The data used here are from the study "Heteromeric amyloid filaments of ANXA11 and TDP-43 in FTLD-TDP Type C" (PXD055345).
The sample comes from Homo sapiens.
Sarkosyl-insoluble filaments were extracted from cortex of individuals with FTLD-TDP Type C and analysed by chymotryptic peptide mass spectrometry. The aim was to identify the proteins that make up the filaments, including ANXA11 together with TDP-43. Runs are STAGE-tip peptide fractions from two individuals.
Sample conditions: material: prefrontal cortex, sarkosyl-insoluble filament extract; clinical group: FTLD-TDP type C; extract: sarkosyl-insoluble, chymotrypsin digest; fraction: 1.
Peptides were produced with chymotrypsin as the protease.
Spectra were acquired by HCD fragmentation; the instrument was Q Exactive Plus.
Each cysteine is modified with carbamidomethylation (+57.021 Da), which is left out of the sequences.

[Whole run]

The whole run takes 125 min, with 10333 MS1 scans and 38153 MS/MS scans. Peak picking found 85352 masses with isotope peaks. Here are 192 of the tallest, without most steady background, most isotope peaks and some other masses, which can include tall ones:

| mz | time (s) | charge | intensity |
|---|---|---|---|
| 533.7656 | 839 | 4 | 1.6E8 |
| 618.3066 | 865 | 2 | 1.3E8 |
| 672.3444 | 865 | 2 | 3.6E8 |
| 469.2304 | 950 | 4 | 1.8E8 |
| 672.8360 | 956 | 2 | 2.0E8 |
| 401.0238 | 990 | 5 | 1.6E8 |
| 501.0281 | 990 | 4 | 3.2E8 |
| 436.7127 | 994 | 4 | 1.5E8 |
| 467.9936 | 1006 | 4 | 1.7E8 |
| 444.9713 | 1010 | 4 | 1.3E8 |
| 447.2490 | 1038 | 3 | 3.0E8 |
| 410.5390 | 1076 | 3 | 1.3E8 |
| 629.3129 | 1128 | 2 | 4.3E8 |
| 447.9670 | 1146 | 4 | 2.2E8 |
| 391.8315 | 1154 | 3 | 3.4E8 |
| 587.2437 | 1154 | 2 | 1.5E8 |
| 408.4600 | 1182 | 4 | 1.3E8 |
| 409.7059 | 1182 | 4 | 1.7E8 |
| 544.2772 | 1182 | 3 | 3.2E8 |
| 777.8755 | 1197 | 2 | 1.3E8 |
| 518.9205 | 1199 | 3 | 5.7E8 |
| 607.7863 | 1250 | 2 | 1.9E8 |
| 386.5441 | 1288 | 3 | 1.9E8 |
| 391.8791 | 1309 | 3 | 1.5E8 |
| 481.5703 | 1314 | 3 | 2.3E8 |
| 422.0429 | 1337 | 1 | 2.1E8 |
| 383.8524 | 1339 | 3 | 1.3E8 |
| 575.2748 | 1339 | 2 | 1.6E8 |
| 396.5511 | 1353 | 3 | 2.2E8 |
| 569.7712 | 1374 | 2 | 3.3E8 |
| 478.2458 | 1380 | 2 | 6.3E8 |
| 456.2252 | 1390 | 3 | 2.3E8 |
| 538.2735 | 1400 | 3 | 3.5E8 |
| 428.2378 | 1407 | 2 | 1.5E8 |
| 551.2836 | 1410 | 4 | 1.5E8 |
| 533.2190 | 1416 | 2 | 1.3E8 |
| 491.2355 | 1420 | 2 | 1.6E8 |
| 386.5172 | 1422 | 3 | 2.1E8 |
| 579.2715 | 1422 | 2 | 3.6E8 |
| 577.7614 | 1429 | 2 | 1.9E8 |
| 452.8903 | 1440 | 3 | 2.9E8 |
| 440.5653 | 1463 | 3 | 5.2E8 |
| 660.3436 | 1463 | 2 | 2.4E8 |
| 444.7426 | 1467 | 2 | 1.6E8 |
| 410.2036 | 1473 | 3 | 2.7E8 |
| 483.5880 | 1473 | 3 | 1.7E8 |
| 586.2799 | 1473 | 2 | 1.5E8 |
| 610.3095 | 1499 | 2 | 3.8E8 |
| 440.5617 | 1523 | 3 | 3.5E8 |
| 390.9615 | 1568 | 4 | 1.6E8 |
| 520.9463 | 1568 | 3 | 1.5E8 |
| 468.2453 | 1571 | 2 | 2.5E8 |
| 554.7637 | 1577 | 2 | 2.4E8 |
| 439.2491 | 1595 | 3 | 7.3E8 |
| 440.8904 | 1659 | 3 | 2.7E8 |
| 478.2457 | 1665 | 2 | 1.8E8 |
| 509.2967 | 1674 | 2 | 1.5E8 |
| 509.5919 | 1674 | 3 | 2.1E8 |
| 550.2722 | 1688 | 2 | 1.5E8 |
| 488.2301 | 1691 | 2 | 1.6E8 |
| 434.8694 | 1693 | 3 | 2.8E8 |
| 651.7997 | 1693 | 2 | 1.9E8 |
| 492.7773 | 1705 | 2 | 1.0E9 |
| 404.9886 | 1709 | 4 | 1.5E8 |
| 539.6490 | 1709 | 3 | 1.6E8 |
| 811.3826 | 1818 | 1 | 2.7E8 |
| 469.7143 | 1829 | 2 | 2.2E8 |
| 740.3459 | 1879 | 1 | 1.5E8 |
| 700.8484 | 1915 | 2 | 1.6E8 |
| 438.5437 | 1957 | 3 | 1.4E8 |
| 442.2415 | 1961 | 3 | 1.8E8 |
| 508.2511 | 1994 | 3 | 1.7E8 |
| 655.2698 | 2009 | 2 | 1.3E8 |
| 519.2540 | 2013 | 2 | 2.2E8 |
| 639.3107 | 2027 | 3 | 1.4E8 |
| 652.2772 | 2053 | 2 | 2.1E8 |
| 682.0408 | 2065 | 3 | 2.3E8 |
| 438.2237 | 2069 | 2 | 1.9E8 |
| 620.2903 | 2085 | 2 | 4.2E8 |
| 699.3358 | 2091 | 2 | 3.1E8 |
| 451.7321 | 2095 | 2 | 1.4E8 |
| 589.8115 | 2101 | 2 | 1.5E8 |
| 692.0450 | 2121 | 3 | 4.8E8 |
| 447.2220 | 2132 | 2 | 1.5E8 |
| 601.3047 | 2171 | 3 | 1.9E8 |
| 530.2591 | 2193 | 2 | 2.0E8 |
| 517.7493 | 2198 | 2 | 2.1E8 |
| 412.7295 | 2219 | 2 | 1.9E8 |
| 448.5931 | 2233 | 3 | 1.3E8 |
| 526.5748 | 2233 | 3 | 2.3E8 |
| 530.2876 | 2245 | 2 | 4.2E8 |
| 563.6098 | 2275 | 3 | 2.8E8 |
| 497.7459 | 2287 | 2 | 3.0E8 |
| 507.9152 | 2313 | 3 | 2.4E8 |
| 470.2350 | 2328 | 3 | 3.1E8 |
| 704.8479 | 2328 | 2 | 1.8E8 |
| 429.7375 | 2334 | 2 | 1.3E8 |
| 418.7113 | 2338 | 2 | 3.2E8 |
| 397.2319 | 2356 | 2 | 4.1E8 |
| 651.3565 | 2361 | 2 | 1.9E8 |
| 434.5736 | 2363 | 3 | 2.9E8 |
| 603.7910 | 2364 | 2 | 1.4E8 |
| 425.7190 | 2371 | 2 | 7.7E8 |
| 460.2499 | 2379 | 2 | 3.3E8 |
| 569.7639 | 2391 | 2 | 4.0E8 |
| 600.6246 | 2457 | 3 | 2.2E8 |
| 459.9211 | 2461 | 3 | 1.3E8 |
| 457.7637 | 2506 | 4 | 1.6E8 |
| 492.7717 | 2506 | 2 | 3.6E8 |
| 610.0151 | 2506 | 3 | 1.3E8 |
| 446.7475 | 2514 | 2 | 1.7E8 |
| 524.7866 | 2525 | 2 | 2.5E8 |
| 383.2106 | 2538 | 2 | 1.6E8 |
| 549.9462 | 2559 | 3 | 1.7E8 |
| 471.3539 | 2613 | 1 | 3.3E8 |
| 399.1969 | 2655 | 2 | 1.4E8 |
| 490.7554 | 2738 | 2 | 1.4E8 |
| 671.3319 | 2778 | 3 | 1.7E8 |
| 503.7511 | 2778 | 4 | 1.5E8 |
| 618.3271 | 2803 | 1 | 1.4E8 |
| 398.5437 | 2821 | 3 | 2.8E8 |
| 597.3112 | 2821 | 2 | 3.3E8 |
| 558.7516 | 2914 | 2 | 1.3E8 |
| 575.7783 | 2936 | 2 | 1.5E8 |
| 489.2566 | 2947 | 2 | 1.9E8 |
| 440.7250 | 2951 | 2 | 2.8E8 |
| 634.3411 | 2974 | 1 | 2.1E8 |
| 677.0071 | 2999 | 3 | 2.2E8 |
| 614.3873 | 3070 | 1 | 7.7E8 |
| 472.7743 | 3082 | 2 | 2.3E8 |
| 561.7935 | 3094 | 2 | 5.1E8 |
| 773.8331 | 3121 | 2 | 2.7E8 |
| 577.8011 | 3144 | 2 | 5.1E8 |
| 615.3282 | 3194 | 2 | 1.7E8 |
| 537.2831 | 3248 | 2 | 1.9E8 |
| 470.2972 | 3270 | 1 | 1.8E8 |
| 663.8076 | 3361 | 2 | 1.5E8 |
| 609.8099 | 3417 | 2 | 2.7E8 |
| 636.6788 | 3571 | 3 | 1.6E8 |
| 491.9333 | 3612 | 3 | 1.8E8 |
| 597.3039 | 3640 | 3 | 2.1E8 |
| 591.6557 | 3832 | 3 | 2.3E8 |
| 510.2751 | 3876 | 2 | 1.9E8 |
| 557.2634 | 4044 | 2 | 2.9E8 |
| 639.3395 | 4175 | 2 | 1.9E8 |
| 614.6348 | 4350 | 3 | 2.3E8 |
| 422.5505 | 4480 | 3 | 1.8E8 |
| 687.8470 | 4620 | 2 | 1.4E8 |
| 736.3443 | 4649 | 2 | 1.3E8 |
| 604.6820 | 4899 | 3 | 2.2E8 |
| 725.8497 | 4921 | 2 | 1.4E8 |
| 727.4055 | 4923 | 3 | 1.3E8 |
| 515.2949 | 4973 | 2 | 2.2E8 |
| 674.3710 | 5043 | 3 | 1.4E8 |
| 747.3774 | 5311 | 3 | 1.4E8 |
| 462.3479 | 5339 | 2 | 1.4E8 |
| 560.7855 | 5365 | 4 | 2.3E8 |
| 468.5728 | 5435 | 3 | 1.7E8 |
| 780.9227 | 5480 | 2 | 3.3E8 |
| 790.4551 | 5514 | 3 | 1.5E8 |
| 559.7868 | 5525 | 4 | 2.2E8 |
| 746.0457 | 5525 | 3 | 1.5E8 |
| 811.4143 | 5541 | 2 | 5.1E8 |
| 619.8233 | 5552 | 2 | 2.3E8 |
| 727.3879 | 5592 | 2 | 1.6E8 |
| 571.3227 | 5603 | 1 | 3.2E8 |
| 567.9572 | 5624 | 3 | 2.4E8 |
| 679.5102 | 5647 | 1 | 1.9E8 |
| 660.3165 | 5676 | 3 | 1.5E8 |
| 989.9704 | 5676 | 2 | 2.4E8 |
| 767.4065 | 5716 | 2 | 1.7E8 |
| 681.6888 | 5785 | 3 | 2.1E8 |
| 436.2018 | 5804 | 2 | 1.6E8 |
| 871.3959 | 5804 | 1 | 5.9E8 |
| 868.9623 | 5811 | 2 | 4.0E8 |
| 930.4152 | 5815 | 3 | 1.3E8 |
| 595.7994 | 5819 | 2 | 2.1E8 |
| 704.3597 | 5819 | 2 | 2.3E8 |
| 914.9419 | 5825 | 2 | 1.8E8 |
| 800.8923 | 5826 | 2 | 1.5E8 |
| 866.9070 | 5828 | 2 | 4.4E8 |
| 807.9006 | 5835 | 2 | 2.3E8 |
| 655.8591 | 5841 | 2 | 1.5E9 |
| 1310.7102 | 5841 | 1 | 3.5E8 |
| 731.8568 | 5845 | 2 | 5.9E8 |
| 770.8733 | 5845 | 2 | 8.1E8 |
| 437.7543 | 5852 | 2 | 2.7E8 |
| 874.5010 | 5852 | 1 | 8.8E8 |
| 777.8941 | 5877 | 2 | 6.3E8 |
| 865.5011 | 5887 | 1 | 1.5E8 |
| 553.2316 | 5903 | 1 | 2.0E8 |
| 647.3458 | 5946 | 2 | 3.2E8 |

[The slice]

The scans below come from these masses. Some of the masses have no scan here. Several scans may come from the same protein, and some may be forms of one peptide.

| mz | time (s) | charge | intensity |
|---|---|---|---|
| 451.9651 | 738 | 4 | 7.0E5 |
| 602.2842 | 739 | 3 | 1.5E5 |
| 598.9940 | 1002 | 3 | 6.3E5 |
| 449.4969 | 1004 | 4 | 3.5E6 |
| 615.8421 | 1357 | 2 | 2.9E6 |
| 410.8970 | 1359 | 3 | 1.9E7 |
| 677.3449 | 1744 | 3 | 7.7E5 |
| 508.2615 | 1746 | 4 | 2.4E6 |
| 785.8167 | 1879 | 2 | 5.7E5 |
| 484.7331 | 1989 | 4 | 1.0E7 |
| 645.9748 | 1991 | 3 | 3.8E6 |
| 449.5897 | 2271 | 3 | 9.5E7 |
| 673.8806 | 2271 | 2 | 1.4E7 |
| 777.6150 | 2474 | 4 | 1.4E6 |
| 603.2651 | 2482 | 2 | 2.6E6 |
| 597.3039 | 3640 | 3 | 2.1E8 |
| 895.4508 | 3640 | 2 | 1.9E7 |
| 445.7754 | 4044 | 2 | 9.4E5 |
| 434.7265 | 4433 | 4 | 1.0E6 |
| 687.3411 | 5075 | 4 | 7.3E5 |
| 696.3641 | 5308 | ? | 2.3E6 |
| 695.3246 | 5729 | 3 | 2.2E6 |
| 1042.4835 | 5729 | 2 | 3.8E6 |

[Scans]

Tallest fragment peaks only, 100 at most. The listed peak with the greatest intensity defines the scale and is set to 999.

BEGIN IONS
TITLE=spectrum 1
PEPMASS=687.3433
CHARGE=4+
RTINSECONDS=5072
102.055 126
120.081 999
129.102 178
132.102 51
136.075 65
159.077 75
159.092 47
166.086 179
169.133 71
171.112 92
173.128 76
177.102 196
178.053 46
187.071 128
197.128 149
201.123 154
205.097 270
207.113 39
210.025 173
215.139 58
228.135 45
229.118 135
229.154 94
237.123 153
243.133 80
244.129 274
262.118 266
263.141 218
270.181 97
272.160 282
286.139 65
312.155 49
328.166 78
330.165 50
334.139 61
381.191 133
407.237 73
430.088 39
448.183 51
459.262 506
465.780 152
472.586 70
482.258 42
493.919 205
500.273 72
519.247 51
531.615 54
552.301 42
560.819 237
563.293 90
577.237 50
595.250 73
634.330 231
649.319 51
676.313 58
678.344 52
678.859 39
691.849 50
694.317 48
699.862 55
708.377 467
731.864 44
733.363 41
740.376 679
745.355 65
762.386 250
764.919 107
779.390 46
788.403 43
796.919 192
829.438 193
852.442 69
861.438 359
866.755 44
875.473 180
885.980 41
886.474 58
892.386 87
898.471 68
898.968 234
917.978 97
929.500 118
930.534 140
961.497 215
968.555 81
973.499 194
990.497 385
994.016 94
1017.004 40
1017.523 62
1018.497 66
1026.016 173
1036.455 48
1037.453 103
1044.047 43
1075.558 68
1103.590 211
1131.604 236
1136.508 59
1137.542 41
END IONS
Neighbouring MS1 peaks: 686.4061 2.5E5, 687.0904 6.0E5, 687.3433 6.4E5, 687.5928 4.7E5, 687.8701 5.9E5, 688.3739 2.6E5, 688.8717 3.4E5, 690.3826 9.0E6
First choice: FGGFGEVESIELPM[Oxidation]DNKTNKRRGF isolated at M+2
Conf.: secure
Protein: Heterogeneous nuclear ribonucleoprotein D0 (HNRNPD, Q14103)
Marked peaks:
- imm. E, 102.055
- imm. F, 120.081
- y1, 166.086
- a2, 177.102
- b2, 205.097
- b3, 262.118
- int(GEV), 286.139
- int(ESI-H2O), 312.155
- int(ESI), 330.165
- int(FGE), 334.139
- y12+++, 493.919
- y13+++, 531.615
- y9-NH3++, 552.301
- y9++, 560.819
- b6-H2O, 577.237
- b6, 595.250
- b7-H2O, 676.313
- y11++, 691.849
- b7, 694.317
- y12-CH4SO++, 708.377
- y12-NH3++, 731.864
- y12++, 740.376
- y13-CH4SO++, 764.919
- y20+++, 779.390
- y13-NH3++, 788.403
- y13++, 796.919
- y14-CH4SO++, 829.438
- y14++, 861.438
- y15-CH4SO++, 885.980
- b9-H2O, 892.386
- y15++, 917.978
- y16-CH4SO++, 929.500
- y16++, 961.497
- y17-CH4SO++, 994.016
- y17-H2O++, 1017.004
- y17++, 1026.016
- y18++, 1075.558

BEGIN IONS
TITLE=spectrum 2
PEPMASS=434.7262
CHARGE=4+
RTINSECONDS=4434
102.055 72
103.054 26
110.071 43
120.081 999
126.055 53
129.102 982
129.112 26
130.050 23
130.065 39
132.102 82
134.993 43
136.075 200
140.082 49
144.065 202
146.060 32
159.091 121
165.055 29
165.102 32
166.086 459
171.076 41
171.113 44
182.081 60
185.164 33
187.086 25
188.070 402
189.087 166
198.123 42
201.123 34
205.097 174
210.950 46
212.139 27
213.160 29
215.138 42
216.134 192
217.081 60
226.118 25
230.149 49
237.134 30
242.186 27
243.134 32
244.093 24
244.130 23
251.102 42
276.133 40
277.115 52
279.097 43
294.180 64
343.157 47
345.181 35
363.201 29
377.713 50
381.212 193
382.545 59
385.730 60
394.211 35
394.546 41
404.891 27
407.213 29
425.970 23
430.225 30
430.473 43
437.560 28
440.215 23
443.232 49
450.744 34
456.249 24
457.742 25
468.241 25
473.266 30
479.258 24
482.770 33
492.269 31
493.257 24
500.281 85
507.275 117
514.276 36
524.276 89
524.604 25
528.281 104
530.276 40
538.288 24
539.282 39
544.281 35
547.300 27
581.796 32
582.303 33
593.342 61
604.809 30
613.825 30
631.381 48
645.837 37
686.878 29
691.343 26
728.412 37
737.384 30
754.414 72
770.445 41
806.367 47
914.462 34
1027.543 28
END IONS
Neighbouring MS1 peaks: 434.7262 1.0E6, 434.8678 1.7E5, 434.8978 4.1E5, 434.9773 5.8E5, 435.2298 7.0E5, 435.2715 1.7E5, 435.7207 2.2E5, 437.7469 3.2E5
First choice: DTTKKDLKDYFSKF
Conf.: secure
Protein: Heterogeneous nuclear ribonucleoprotein D0 (HNRNPD, Q14103)
Marked peaks:
- imm. F, 120.081
- imm. Y, 136.075
- y1, 166.086
- a2, 189.087
- b2, 217.081
- y2, 294.180
- y3-H2O, 363.201
- y3, 381.212
- parent-H2O++++, 430.225
- parent-NH3++++, 430.473
- y12+++, 507.275
- b9-H2O++, 514.276
- y8++, 524.276
- y4, 528.281
- y9++, 581.796
- b10++, 604.809
- y10++, 645.837
- y5, 691.343
- y6, 806.367
- b9-H2O, 1027.543

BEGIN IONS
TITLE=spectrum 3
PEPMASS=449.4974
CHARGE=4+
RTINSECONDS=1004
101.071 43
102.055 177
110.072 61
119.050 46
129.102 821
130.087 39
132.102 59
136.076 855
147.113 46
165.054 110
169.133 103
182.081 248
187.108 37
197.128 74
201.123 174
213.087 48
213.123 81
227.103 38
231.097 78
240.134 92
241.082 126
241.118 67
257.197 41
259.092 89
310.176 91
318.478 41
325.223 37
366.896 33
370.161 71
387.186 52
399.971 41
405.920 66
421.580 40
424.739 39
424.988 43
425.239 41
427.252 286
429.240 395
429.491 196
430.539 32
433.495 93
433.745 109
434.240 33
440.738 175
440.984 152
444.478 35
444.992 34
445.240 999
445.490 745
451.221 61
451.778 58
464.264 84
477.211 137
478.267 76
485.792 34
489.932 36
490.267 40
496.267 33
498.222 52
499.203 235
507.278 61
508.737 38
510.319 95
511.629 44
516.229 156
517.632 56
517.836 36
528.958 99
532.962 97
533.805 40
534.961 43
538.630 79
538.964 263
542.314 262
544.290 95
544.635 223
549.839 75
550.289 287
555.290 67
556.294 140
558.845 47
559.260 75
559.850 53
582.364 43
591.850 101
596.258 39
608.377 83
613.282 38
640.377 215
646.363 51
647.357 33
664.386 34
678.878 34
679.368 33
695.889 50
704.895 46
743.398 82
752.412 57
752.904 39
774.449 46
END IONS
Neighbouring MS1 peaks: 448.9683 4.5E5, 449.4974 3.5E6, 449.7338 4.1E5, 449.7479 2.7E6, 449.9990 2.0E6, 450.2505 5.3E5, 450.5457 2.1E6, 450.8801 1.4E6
First choice: KEEEPVKKIM[Oxidation]EKKY
Conf.: secure
Protein: Heterogeneous nuclear ribonucleoprotein D0 (HNRNPD, Q14103)
Marked peaks:
- imm. E, 102.055
- imm. Y, 136.076
- int(PV-CO), 169.133
- y1, 182.081
- int(PV), 197.128
- int(EP), 227.103
- int(EE-CO), 231.097
- b2-H2O, 240.134
- int(EE-H2O), 241.082
- b2-NH3, 241.118
- int(KK), 257.197
- int(EE), 259.092
- y2, 310.176
- int(PVK), 325.223
- b3-NH3, 370.161
- b3, 387.186
- y10+++, 427.252
- parent-CH4SO++++, 433.495
- parent-CH4SO++++ iso1, 433.745
- parent-H2O++++, 444.992
- parent-NH3++++, 445.240
- parent-NH3++++ iso1, 445.490
- y7++, 478.267
- b4-H2O, 498.222
- b4-NH3, 499.203
- y8-CH4SO++, 510.319
- b4, 516.229
- y8-NH3++, 533.805
- b13+++, 538.630
- y8++, 542.314
- y4-NH3, 550.289
- y13+++, 556.294
- y9-CH4SO++, 559.850
- y9++, 591.850
- b5-NH3, 596.258
- y10-CH4SO++, 608.377
- b5, 613.282
- y10++, 640.377
- y11-H2O++, 695.889
- y11++, 704.895
- b12++, 743.398

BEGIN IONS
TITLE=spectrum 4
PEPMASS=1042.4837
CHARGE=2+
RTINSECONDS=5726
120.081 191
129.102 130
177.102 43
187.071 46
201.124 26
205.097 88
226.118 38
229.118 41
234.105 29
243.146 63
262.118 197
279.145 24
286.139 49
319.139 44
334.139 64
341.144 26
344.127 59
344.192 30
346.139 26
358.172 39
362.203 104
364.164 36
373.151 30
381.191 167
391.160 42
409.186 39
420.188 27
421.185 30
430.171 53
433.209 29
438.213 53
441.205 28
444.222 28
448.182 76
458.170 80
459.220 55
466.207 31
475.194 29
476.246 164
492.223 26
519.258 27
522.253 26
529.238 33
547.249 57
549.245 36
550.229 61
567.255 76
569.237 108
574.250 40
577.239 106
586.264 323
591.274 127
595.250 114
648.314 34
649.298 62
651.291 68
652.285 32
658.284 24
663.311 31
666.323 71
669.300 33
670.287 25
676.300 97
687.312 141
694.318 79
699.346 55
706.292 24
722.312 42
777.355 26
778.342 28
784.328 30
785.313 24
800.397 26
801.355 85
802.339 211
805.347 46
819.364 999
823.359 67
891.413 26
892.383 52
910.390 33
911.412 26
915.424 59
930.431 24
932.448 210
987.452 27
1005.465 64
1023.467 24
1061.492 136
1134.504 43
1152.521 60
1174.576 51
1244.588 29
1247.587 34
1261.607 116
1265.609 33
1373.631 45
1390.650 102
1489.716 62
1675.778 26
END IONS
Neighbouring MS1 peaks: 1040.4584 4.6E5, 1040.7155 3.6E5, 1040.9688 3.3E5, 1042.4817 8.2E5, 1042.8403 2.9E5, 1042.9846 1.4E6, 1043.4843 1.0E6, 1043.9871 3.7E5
First choice: FGGFGEVESIELPMDNKTN
Conf.: secure
Protein: Heterogeneous nuclear ribonucleoprotein D0 (HNRNPD, Q14103)
Marked peaks:
- imm. F, 120.081
- a2, 177.102
- int(GE), 187.071
- int(SI), 201.124
- b2, 205.097
- int(EV), 229.118
- y2, 234.105
- int(NK), 243.146
- b3, 262.118
- int(GEV), 286.139
- int(GGFG), 319.139
- int(FGE), 334.139
- int(PMD), 344.127
- y3-H2O, 344.192
- int(DNK), 358.172
- y3, 362.203
- a4, 381.191
- int(GFGE), 391.160
- b4, 409.186
- int(FGEV), 433.209
- a5, 438.213
- int(PMDN), 458.170
- y4-NH3, 459.220
- b5, 466.207
- y4, 476.246
- a6, 567.255
- y5-NH3, 574.250
- b6-H2O, 577.239
- int(PMDNK), 586.264
- y5, 591.274
- b6, 595.250
- a7, 666.323
- y12-NH3++, 687.312
- b7, 694.318
- y6, 722.312
- y7-H2O, 801.355
- y7-NH3, 802.339
- b8-H2O, 805.347
- y7, 819.364
- b8, 823.359
- b9-H2O, 892.383
- b9, 910.390
- y8-NH3, 915.424
- y8, 932.448
- b10-H2O, 1005.465
- b10, 1023.467
- y9, 1061.492
- b11-H2O, 1134.504
- b11, 1152.521
- y10, 1174.576
- y11-NH3, 1244.588
- b12-H2O, 1247.587
- y11, 1261.607
- b12, 1265.609
- y12-NH3, 1373.631
- y12, 1390.650
- y13, 1489.716
- y15, 1675.778

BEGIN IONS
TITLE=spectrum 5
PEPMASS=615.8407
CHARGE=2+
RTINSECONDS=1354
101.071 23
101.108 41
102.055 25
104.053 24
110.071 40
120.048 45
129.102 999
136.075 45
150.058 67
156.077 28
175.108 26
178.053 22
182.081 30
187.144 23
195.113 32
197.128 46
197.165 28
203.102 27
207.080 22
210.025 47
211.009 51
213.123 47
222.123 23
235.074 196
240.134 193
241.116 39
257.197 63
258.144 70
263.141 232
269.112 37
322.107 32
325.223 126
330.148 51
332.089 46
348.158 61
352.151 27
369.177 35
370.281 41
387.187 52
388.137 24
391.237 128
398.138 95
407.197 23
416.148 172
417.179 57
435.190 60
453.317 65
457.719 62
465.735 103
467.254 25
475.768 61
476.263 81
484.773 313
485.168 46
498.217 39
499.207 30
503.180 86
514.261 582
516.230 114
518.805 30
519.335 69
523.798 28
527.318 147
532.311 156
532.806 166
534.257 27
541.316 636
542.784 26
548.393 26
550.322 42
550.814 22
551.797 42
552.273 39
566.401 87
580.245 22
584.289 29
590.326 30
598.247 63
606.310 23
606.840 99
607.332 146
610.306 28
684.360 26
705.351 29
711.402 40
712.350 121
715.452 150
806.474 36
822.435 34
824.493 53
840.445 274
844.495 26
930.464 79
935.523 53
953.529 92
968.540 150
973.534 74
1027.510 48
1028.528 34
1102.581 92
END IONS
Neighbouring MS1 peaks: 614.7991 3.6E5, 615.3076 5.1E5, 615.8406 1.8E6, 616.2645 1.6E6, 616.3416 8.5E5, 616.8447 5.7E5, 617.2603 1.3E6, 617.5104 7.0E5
First choice: KEEEPVKKIM
Conf.: secure
Protein: Heterogeneous nuclear ribonucleoprotein D0 (HNRNPD, Q14103)
Marked peaks:
- a1, 101.108
- imm. E, 102.055
- imm. M, 104.053
- y1, 150.058
- int(PV), 197.128
- b2-H2O, 240.134
- b2-NH3, 241.116
- int(KK), 257.197
- b2, 258.144
- y2, 263.141
- int(PVK), 325.223
- b3-H2O, 369.177
- int(KKI), 370.281
- b3, 387.187
- int(EEE), 388.137
- y3, 391.237
- int(PVKK), 453.317
- b8-H2O++, 475.768
- b8-NH3++, 476.263
- b8++, 484.773
- b4-H2O, 498.217
- b4-NH3, 499.207
- b4, 516.230
- y4, 519.335
- b9-H2O++, 532.311
- b9-NH3++, 532.806
- b9++, 541.316
- y9-H2O++, 542.784
- y9++, 551.797
- int(PVKKI), 566.401
- parent-H2O++, 606.840
- parent-NH3++, 607.332
- a6, 684.360
- b6, 712.350
- y6, 715.452
- b7-H2O, 822.435
- b7, 840.445
- y7, 844.495
- b8, 968.540
- y8, 973.534
- y9, 1102.581

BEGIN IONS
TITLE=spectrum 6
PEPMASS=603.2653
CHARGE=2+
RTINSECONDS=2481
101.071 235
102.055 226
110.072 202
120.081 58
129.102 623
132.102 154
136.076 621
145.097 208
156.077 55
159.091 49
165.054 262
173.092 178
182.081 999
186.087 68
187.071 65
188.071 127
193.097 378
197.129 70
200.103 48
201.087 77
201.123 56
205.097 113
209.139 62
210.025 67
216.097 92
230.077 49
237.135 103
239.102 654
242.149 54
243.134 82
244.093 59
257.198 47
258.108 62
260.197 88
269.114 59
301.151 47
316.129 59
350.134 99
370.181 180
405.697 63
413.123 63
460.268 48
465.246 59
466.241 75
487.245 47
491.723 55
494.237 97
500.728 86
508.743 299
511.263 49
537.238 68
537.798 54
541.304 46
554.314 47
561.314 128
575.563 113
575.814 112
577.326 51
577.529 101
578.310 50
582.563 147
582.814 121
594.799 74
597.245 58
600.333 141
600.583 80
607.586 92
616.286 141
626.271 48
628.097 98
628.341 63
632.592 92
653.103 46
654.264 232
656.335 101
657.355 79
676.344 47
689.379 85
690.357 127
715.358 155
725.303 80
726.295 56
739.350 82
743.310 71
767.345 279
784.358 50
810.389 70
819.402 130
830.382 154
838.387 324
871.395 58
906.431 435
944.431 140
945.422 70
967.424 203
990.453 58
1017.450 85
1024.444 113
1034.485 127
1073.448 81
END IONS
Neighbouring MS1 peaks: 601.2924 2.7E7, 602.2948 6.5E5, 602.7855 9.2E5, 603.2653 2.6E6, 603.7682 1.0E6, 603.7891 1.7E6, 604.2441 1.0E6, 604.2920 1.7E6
First choice: LQDHCLAEGY
Conf.: secure
Protein: NF-kappa-B-repressing factor (NKRF, O15226)
Marked peaks:
- imm. Q, 101.071
- imm. E, 102.055
- imm. H, 110.072
- imm. Y, 136.076
- y1, 182.081
- y2, 239.102
- b2, 242.149
- int(AEG), 258.108
- y3-H2O, 350.134
- int(DHC), 413.123
- a4, 466.241
- b4, 494.237
- a5, 626.271
- b5, 654.264
- a6, 739.350
- b6, 767.345
- a7, 810.389
- b7, 838.387
- b8, 967.424
- b9, 1024.444

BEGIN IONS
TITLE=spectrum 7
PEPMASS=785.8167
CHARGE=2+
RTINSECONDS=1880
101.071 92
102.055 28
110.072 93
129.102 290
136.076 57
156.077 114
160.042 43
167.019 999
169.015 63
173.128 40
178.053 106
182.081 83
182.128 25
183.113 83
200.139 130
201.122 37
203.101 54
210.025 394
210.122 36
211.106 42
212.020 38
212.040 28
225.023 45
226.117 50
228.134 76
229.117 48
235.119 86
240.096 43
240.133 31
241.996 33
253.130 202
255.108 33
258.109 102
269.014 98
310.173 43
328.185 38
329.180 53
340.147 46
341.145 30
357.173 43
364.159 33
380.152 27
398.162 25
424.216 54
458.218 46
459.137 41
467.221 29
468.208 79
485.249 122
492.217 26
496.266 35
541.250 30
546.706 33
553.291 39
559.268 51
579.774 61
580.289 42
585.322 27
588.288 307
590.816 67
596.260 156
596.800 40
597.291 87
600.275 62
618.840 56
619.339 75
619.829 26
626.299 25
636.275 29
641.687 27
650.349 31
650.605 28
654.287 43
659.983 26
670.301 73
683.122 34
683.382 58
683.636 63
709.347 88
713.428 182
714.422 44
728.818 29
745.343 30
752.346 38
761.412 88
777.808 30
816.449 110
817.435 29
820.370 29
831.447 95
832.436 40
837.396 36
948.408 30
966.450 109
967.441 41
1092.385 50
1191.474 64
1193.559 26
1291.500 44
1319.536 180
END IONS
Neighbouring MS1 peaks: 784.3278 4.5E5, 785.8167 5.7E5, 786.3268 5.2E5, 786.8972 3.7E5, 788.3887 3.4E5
First choice: no peptide assigned

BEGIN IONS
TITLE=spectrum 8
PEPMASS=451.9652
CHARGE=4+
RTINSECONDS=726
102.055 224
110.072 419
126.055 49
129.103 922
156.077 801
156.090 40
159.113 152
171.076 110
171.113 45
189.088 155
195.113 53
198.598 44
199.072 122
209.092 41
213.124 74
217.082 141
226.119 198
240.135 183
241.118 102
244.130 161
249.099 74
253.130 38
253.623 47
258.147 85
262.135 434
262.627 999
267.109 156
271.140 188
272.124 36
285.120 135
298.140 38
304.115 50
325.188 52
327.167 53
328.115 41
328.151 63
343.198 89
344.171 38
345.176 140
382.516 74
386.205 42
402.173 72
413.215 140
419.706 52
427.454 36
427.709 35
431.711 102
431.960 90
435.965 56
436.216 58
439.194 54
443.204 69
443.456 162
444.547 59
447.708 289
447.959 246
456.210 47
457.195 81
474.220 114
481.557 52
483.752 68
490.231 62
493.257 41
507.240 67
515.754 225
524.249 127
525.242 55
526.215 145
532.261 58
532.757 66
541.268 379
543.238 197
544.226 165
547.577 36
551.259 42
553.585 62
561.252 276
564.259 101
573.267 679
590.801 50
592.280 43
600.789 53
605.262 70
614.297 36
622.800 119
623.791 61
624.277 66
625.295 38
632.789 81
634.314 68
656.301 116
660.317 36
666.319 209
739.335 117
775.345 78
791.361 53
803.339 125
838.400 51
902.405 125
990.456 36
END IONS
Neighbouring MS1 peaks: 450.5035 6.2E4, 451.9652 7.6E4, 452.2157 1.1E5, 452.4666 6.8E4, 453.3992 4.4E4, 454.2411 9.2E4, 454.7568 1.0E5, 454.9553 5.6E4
First choice: KESESVDKVM[Oxidation]DQKEH
Conf.: secure
Protein: Heterogeneous nuclear ribonucleoprotein D0 (HNRNPD, Q14103)
Marked peaks:
- imm. E, 102.055
- imm. H, 110.072
- y1, 156.077
- int(ES-CO), 189.088
- y3-NH3++, 198.598
- int(ES-H2O), 199.072
- int(ES), 217.082
- b2-H2O, 240.135
- b2-NH3, 241.118
- int(DK), 244.130
- b2, 258.147
- y4-H2O++, 262.135
- y4-NH3++, 262.627
- y2-H2O, 267.109
- y4++, 271.140
- b5-H2O++, 272.124
- y2, 285.120
- int(SES), 304.115
- b3-H2O, 327.167
- b3-NH3, 328.151
- int(VDK), 343.198
- y8+++, 344.171
- b3, 345.176
- y9+++, 382.516
- int(QKE), 386.205
- y6++, 402.173
- y3, 413.215
- parent-CH4SO++++, 435.965
- parent-CH4SO++++ iso1, 436.216
- y11+++, 444.547
- parent-NH3++++, 447.708
- parent-NH3++++ iso1, 447.959
- b4-H2O, 456.210
- b4-NH3, 457.195
- b4, 474.220
- y8-CH4SO++, 483.752
- int(DKVM[Oxidation]), 490.231
- y8-NH3++, 507.240
- y8++, 515.754
- y4-NH3, 524.249
- y4, 541.268
- b5-H2O, 543.238
- b5-NH3, 544.226
- b5, 561.252
- y9-H2O++, 564.259
- y9++, 573.267
- y10-CH4SO++, 590.801
- y10++, 622.800
- b11-H2O++, 623.791
- b11-NH3++, 624.277
- b11++, 632.789
- y11-CH4SO++, 634.314
- y5, 656.301
- b6, 660.317
- y11++, 666.319
- y6-CH4SO, 739.335
- b7, 775.345
- y6, 803.339
- y7, 902.405

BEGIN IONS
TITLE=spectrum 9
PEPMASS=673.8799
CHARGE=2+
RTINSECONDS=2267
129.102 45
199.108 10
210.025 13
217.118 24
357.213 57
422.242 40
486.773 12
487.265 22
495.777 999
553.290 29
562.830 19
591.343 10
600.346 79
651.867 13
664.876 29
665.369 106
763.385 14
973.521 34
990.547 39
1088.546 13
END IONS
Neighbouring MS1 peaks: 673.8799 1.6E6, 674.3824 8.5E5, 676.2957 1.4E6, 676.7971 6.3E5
First choice: KLDPITGRSRGF
Conf.: probable
Protein: Heterogeneous nuclear ribonucleoprotein D0 (HNRNPD, Q14103)
Marked peaks:
- b3, 357.213
- y9-H2O++, 486.773
- y9-NH3++, 487.265
- y9++, 495.777
- y10++, 553.290
- b10++, 562.830
- b11++, 591.343
- parent-H2O++, 664.876
- parent-NH3++, 665.369
- y7-NH3, 763.385
- y9-NH3, 973.521
- y9, 990.547
- y10-NH3, 1088.546

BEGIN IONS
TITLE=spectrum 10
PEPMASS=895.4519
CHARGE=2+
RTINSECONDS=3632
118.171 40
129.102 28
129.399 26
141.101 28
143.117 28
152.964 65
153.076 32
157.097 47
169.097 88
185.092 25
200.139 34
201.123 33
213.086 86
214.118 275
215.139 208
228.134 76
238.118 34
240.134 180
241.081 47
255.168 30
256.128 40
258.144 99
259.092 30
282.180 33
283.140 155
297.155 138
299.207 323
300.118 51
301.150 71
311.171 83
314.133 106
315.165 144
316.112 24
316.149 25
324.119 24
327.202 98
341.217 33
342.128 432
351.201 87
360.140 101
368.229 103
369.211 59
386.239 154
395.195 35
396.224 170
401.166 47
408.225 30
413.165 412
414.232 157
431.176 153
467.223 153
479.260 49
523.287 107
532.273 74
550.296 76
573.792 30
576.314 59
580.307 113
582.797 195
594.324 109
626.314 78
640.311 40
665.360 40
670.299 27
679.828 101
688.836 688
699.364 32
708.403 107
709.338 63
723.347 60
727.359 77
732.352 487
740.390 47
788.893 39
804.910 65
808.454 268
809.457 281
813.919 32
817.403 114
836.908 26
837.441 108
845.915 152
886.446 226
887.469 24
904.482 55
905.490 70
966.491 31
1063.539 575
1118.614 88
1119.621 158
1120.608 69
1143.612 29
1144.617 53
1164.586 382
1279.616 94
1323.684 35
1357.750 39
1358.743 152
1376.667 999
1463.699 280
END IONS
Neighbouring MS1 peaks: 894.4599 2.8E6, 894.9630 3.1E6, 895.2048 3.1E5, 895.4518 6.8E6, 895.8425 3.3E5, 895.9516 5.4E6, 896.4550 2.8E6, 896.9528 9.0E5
First choice: VGGLSPDTPEEKIREY
Conf.: secure
Protein: Heterogeneous nuclear ribonucleoprotein D0 (HNRNPD, Q14103)
Marked peaks:
- a2, 129.102
- b2, 157.097
- int(SP), 185.092
- int(LS), 201.123
- int(PD), 213.086
- b3, 214.118
- int(GGL), 228.134
- int(EK-H2O), 240.134
- int(EE-H2O), 241.081
- int(EK), 258.144
- int(EE), 259.092
- a4, 299.207
- int(SPD), 300.118
- int(PDT), 314.133
- int(GGLS), 315.165
- b4, 327.202
- a5, 386.239
- b5-H2O, 396.224
- int(SPDT), 401.166
- b5, 414.232
- y3, 467.223
- y8++, 532.273
- y9-H2O++, 573.792
- y4, 580.307
- y9++, 582.797
- b7, 626.314
- y10++, 640.311
- y11-H2O++, 679.828
- y11++, 688.836
- a8, 699.364
- y5, 708.403
- y12-H2O++, 723.347
- b8, 727.359
- y12++, 732.352
- b14++, 740.390
- y13++, 788.893
- b15++, 804.910
- y14++, 817.403
- y15-H2O++, 836.908
- y6, 837.441
- y15++, 845.915
- parent-H2O++, 886.446
- y7, 966.491
- y8, 1063.539
- y9, 1164.586
- y10, 1279.616
- b13, 1323.684
- y11, 1376.667
- y12, 1463.699

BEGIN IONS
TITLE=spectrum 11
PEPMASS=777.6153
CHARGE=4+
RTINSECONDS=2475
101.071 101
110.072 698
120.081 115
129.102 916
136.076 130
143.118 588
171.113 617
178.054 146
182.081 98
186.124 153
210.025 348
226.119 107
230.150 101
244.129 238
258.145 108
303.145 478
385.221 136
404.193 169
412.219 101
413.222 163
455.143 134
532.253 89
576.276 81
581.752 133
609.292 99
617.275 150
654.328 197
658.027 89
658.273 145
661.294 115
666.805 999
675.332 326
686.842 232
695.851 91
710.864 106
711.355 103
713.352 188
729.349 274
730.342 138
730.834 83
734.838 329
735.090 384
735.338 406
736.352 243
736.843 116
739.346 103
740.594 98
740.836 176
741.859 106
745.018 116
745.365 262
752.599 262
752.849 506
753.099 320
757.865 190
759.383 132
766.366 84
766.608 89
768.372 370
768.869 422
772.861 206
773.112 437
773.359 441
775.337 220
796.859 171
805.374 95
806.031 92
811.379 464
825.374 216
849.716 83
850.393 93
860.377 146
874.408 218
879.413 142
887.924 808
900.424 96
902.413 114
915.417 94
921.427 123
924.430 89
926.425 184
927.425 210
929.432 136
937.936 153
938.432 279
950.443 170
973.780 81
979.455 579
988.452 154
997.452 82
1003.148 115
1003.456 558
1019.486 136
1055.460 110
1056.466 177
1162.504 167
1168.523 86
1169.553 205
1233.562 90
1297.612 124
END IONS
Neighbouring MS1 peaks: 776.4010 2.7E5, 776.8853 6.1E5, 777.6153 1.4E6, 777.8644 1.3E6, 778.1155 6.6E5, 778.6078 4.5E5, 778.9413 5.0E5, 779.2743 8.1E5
First choice: VASSSKDERQEDPYGPQTKEVNEQTHF isolated at M+1
Conf.: secure
Protein: NF-kappa-B-repressing factor (NKRF, O15226)
Marked peaks:
- imm. Q, 101.071
- imm. H, 110.072
- imm. F, 120.081
- imm. Y, 136.076
- a2, 143.118
- b2, 171.113
- int(PQ), 226.119
- a3, 230.150
- int(KD), 244.129
- b3, 258.145
- y2, 303.145
- y3, 404.193
- y4, 532.253
- b11++, 609.292
- y5, 661.294
- b12++, 666.805
- b7, 675.332
- y12++, 729.349
- y25++++, 734.838
- y25++++ iso1, 735.090
- y25++++ iso2, 735.338
- b20+++, 745.018
- y26++++, 752.599
- y26++++ iso1, 752.849
- y26++++ iso2, 753.099
- y13++, 757.865
- parent-H2O++++, 772.861
- parent-NH3++++, 773.112
- parent-NH3++++ iso1, 773.359
- y6, 775.337
- b14++, 796.859
- y20+++, 811.379
- b15++, 825.374
- y21+++, 849.716
- y7, 874.408
- y15-NH3++, 879.413
- y15++, 887.924
- y23+++, 921.427
- b17++, 937.936
- b17++ iso1, 938.432
- y24+++, 950.443
- y25+++, 979.455
- b18++, 988.452
- y8, 1003.456

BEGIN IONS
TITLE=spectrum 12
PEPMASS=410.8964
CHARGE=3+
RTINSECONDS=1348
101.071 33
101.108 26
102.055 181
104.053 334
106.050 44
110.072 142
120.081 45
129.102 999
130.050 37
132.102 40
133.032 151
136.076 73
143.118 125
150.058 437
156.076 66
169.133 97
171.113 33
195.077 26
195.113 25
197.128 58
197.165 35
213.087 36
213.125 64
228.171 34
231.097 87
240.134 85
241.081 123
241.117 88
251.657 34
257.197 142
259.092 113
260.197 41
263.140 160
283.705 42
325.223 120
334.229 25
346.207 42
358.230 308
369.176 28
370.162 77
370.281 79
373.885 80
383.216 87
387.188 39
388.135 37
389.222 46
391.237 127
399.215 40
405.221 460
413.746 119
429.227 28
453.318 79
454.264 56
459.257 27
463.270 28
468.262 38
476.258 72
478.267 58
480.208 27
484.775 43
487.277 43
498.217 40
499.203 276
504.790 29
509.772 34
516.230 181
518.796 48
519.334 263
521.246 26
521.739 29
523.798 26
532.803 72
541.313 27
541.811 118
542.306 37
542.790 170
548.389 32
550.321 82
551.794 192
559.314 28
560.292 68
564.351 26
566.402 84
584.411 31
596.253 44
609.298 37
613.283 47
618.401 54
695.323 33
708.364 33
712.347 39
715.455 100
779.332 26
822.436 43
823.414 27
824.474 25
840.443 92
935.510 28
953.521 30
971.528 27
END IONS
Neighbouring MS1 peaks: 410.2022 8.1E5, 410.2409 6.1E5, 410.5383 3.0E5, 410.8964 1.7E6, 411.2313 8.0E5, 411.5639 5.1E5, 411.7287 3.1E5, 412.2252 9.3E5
Same neutral mass as scan 5, at another charge and at about the same time. Shared peaks include scan 5's b8++, b9++, y1, y2, y3, y4, y6 and y9++.
First choice: KEEEPVKKIM
Conf.: secure
Protein: Heterogeneous nuclear ribonucleoprotein D0 (HNRNPD, Q14103)
Marked peaks:
- a1, 101.108
- imm. E, 102.055
- imm. M, 104.053
- y1, 150.058
- int(PV-CO), 169.133
- int(PV), 197.128
- int(VK), 228.171
- int(EE-CO), 231.097
- b2-H2O, 240.134
- int(EE-H2O), 241.081
- b2-NH3, 241.117
- y4-NH3++, 251.657
- int(KK), 257.197
- int(EE), 259.092
- y2, 263.140
- int(PVK), 325.223
- y6++, 358.230
- b3-H2O, 369.176
- b3-NH3, 370.162
- int(KKI), 370.281
- b3, 387.188
- int(EEE), 388.135
- y3, 391.237
- parent-NH3+++, 405.221
- y7-H2O++, 413.746
- int(PVKK), 453.318
- int(EPVK), 454.264
- b8-NH3++, 476.258
- y8-H2O++, 478.267
- b8++, 484.775
- y8++, 487.277
- b4-H2O, 498.217
- b4-NH3, 499.203
- b4, 516.230
- y4, 519.334
- b9-NH3++, 532.803
- b9++, 541.313
- y9-H2O++, 542.790
- y9++, 551.794
- int(PVKKI), 566.402
- b5-NH3, 596.253
- b5, 613.283
- y5, 618.401
- b6-NH3, 695.323
- b6, 712.347
- y6, 715.455
- b7-H2O, 822.436
- b7-NH3, 823.414
- b7, 840.443

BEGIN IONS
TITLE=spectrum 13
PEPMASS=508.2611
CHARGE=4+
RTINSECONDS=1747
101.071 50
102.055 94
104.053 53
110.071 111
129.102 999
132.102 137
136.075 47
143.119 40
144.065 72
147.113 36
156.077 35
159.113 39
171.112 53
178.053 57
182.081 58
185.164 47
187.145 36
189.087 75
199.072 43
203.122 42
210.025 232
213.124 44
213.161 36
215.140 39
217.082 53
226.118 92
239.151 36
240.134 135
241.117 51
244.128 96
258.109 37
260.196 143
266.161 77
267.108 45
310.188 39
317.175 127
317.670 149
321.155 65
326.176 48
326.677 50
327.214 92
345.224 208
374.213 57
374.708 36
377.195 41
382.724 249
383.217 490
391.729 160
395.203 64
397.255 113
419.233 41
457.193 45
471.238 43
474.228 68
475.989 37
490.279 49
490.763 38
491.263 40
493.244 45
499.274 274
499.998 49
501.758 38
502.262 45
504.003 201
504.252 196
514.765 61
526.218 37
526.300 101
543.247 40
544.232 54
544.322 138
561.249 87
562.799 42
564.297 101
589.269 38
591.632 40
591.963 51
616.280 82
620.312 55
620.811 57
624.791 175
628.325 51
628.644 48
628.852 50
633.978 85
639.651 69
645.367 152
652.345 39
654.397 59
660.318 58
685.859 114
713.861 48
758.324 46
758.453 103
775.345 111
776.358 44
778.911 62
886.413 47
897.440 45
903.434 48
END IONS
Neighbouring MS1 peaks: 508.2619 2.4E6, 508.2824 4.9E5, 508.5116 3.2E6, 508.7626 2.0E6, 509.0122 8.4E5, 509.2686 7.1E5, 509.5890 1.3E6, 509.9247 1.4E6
Relative to scan 8, the neutral mass is about 225.18 Da heavier. Shared peaks include that scan's b5, b6 and b7. Shifted by that mass, divided by the ion's charge: that scan's y6++ to 514.765 (y8++ here), y8+++ to 419.233 (y10+++ here), y9++ to 685.859 (y11++ here), y11++ to 778.911 (y13++ here).
First choice: KESESVDKVMDQKEHKL
Conf.: secure
Protein: Heterogeneous nuclear ribonucleoprotein D0 (HNRNPD, Q14103)
Marked peaks:
- imm. Q, 101.071
- imm. E, 102.055
- imm. M, 104.053
- imm. H, 110.071
- y1, 132.102
- b2-H2O, 240.134
- b2-NH3, 241.117
- y2, 260.196
- int(KEH-H2O), 377.195
- y6-H2O++, 382.724
- y6-NH3++, 383.217
- y6++, 391.729
- int(KEH), 395.203
- y3, 397.255
- y10+++, 419.233
- b4-NH3, 457.193
- b9-NH3++, 493.244
- b9++, 501.758
- b9++ iso1, 502.262
- parent-NH3++++, 504.003
- parent-NH3++++ iso1, 504.252
- y8++, 514.765
- y4, 526.300
- b5-H2O, 543.247
- b5, 561.249
- y9++, 564.297
- y15+++, 591.632
- y15+++ iso1, 591.963
- b11-NH3++, 616.280
- b11++, 624.791
- y5, 654.397
- b6, 660.318
- y11++, 685.859
- b7-NH3, 758.324
- b7, 775.345
- y13++, 778.911
- b8-NH3, 886.413
- b8, 903.434

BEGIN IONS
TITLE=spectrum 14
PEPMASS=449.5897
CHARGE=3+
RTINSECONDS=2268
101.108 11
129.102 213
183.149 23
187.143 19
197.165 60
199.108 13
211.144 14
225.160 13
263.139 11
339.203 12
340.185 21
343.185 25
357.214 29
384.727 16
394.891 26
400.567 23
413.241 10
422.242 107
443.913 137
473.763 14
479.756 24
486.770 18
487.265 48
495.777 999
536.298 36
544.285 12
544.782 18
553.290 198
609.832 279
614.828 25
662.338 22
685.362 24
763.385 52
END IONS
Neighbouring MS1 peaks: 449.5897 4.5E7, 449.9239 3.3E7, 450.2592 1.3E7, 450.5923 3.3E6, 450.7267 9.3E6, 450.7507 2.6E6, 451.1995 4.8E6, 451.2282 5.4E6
The same neutral mass as scan 9, in a different charge state and at about the same time. Recurring here: scan 9's b3, y9++ and y10++.
First choice: KLDPITGRSRGF
Conf.: probable
Protein: Heterogeneous nuclear ribonucleoprotein D0 (HNRNPD, Q14103)
Marked peaks:
- a1, 101.108
- int(PI-CO), 183.149
- int(PI), 211.144
- b2-NH3, 225.160
- b3-H2O, 339.203
- y6++, 340.185
- b3, 357.214
- parent-NH3+++, 443.913
- y9-H2O++, 486.770
- y9-NH3++, 487.265
- y9++, 495.777
- y10-H2O++, 544.285
- y10-NH3++, 544.782
- y10++, 553.290
- y11++, 609.832
- y6-NH3, 662.338
- y7-NH3, 763.385

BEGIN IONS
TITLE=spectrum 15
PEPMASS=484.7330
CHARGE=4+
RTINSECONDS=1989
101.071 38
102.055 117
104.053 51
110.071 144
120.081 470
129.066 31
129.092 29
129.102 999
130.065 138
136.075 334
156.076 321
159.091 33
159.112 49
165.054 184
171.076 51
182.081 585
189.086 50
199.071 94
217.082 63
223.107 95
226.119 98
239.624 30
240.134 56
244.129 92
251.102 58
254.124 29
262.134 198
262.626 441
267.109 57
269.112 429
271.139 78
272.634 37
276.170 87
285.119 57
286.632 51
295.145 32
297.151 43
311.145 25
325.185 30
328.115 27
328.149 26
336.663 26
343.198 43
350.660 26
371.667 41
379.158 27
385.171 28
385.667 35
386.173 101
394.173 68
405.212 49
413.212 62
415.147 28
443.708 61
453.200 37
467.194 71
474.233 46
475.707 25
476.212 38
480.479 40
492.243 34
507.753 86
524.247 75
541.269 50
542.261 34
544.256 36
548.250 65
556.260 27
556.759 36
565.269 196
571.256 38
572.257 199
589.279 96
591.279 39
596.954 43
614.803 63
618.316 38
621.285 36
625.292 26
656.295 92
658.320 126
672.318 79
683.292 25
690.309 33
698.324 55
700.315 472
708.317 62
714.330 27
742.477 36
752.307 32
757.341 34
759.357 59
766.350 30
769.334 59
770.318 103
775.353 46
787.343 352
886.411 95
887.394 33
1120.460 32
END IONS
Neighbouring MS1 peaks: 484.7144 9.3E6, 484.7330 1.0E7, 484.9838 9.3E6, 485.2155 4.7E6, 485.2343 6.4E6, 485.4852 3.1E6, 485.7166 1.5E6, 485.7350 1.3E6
Against scan 8, the neutral mass is about 131.07 Da heavier. The peaks in common include that scan's y1, y2, y3, y4, y4++ and y5. Moved by the same mass, divided by the ion's charge: that scan's b11++ to 698.324 (b12++ here).
First choice: FKESESVDKVMDQKEH
Conf.: secure
Protein: Heterogeneous nuclear ribonucleoprotein D0 (HNRNPD, Q14103)
Marked peaks:
- imm. Q, 101.071
- imm. E, 102.055
- imm. M, 104.053
- imm. H, 110.071
- imm. F, 120.081
- y1, 156.076
- int(ES-CO), 189.086
- int(ES-H2O), 199.071
- int(ES), 217.082
- int(DK), 244.129
- y4-H2O++, 262.134
- y4-NH3++, 262.626
- y2-H2O, 267.109
- y4++, 271.139
- b2, 276.170
- y2, 285.119
- b5++, 311.145
- int(VDK), 343.198
- y6-H2O++, 385.171
- y6++, 394.173
- b3, 405.212
- y3, 413.212
- y7++, 443.708
- b8-NH3++, 453.200
- b4-H2O, 474.233
- parent-NH3++++, 480.479
- b4, 492.243
- y8++, 507.753
- y4-NH3, 524.247
- y4, 541.269
- y9-H2O++, 556.260
- y9-NH3++, 556.759
- y9++, 565.269
- y15+++, 596.954
- y10++, 614.803
- b5, 621.285
- y5, 656.295
- y11++, 658.320
- b6-H2O, 690.309
- b12++, 698.324
- b6, 708.317
- y12-NH3++, 714.330
- y13-H2O++, 757.341
- y13++, 766.350
- y6-H2O, 769.334
- y6-NH3, 770.318
- y6, 787.343
- y7, 886.411

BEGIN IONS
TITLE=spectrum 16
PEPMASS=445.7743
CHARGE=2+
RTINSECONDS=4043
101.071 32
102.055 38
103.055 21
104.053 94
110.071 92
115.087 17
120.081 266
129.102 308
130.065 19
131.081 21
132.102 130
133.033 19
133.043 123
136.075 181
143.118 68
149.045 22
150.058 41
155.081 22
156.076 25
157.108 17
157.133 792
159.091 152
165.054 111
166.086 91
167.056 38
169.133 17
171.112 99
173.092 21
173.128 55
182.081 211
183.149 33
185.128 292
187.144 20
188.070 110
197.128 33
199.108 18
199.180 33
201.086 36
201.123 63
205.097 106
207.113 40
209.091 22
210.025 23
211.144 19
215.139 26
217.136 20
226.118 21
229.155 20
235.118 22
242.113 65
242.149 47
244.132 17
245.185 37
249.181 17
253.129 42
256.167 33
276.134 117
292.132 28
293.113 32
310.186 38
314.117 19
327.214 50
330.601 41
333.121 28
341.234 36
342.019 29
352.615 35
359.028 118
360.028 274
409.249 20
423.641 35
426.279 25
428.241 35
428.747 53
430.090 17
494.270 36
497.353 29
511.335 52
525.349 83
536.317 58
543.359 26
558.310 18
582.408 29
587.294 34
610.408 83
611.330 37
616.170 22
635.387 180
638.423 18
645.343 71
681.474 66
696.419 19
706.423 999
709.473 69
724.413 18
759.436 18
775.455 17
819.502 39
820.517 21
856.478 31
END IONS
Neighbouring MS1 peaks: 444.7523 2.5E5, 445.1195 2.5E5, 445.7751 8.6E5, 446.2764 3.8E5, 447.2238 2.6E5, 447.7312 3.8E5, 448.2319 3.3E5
First choice: ALAVRVVY
Conf.: secure
Protein: Selenoprotein W (SELENOW, P63302)
Marked peaks:
- imm. Y, 136.075
- int(AV-CO), 143.118
- a2, 157.133
- int(AV), 171.112
- y1, 182.081
- b2, 185.128
- b3, 256.167
- int(AVR), 327.214
- int(AVRV), 426.279
- b5, 511.335
- y4, 536.317
- a6, 582.408
- b6, 610.408
- y5, 635.387
- a7, 681.474
- y6, 706.423
- b7, 709.473
- y7, 819.502

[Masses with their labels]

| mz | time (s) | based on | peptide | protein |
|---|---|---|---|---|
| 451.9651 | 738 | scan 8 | KESESVDKVM[Oxidation]DQKEH | HNRNPD |
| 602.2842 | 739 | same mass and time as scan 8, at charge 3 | KESESVDKVM[Oxidation]DQKEH | HNRNPD |
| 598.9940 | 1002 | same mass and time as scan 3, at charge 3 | KEEEPVKKIM[Oxidation]EKKY | HNRNPD |
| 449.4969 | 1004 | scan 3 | KEEEPVKKIM[Oxidation]EKKY | HNRNPD |
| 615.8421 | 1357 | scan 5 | KEEEPVKKIM | HNRNPD |
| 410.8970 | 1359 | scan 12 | KEEEPVKKIM | HNRNPD |
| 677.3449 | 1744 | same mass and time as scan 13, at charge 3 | KESESVDKVMDQKEHKL | HNRNPD |
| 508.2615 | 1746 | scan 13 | KESESVDKVMDQKEHKL | HNRNPD |
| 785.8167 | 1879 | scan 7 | not assigned | - |
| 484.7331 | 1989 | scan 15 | FKESESVDKVMDQKEH | HNRNPD |
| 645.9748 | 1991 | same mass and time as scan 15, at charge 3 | FKESESVDKVMDQKEH | HNRNPD |
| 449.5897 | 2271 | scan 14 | KLDPITGRSRGF | HNRNPD |
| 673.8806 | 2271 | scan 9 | KLDPITGRSRGF | HNRNPD |
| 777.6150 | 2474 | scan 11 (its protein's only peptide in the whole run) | VASSSKDERQEDPYGPQTKEVNEQTHF isolated at M+1 | NKRF (rests on one peptide) |
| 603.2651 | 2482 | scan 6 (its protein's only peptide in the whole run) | LQDHCLAEGY | NKRF (rests on one peptide) |
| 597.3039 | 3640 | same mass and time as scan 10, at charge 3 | VGGLSPDTPEEKIREY | HNRNPD |
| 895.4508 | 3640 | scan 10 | VGGLSPDTPEEKIREY | HNRNPD |
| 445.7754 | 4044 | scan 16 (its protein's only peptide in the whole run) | ALAVRVVY | SELENOW (rests on one peptide) |
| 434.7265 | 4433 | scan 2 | DTTKKDLKDYFSKF | HNRNPD |
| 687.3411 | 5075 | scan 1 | FGGFGEVESIELPM[Oxidation]DNKTNKRRGF isolated at M+2 | HNRNPD |
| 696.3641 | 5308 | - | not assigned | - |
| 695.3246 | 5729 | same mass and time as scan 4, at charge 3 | FGGFGEVESIELPMDNKTN | HNRNPD |
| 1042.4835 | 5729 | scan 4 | FGGFGEVESIELPMDNKTN | HNRNPD |

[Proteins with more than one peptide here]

- Scans 1, 2, 3, 4, 5, 8, 9, 10, 12, 13, 14 and 15: 10 peptides of Heterogeneous nuclear ribonucleoprotein D0 (HNRNPD, Q14103). These scans cover residues 107-120, 129-140, 145-162, 186-225 and 231-244 of its 355 residues.
- Scans 6 and 11: 2 peptides of NF-kappa-B-repressing factor (NKRF, O15226). These scans cover residues 63-89 and 382-391 of its 690 residues.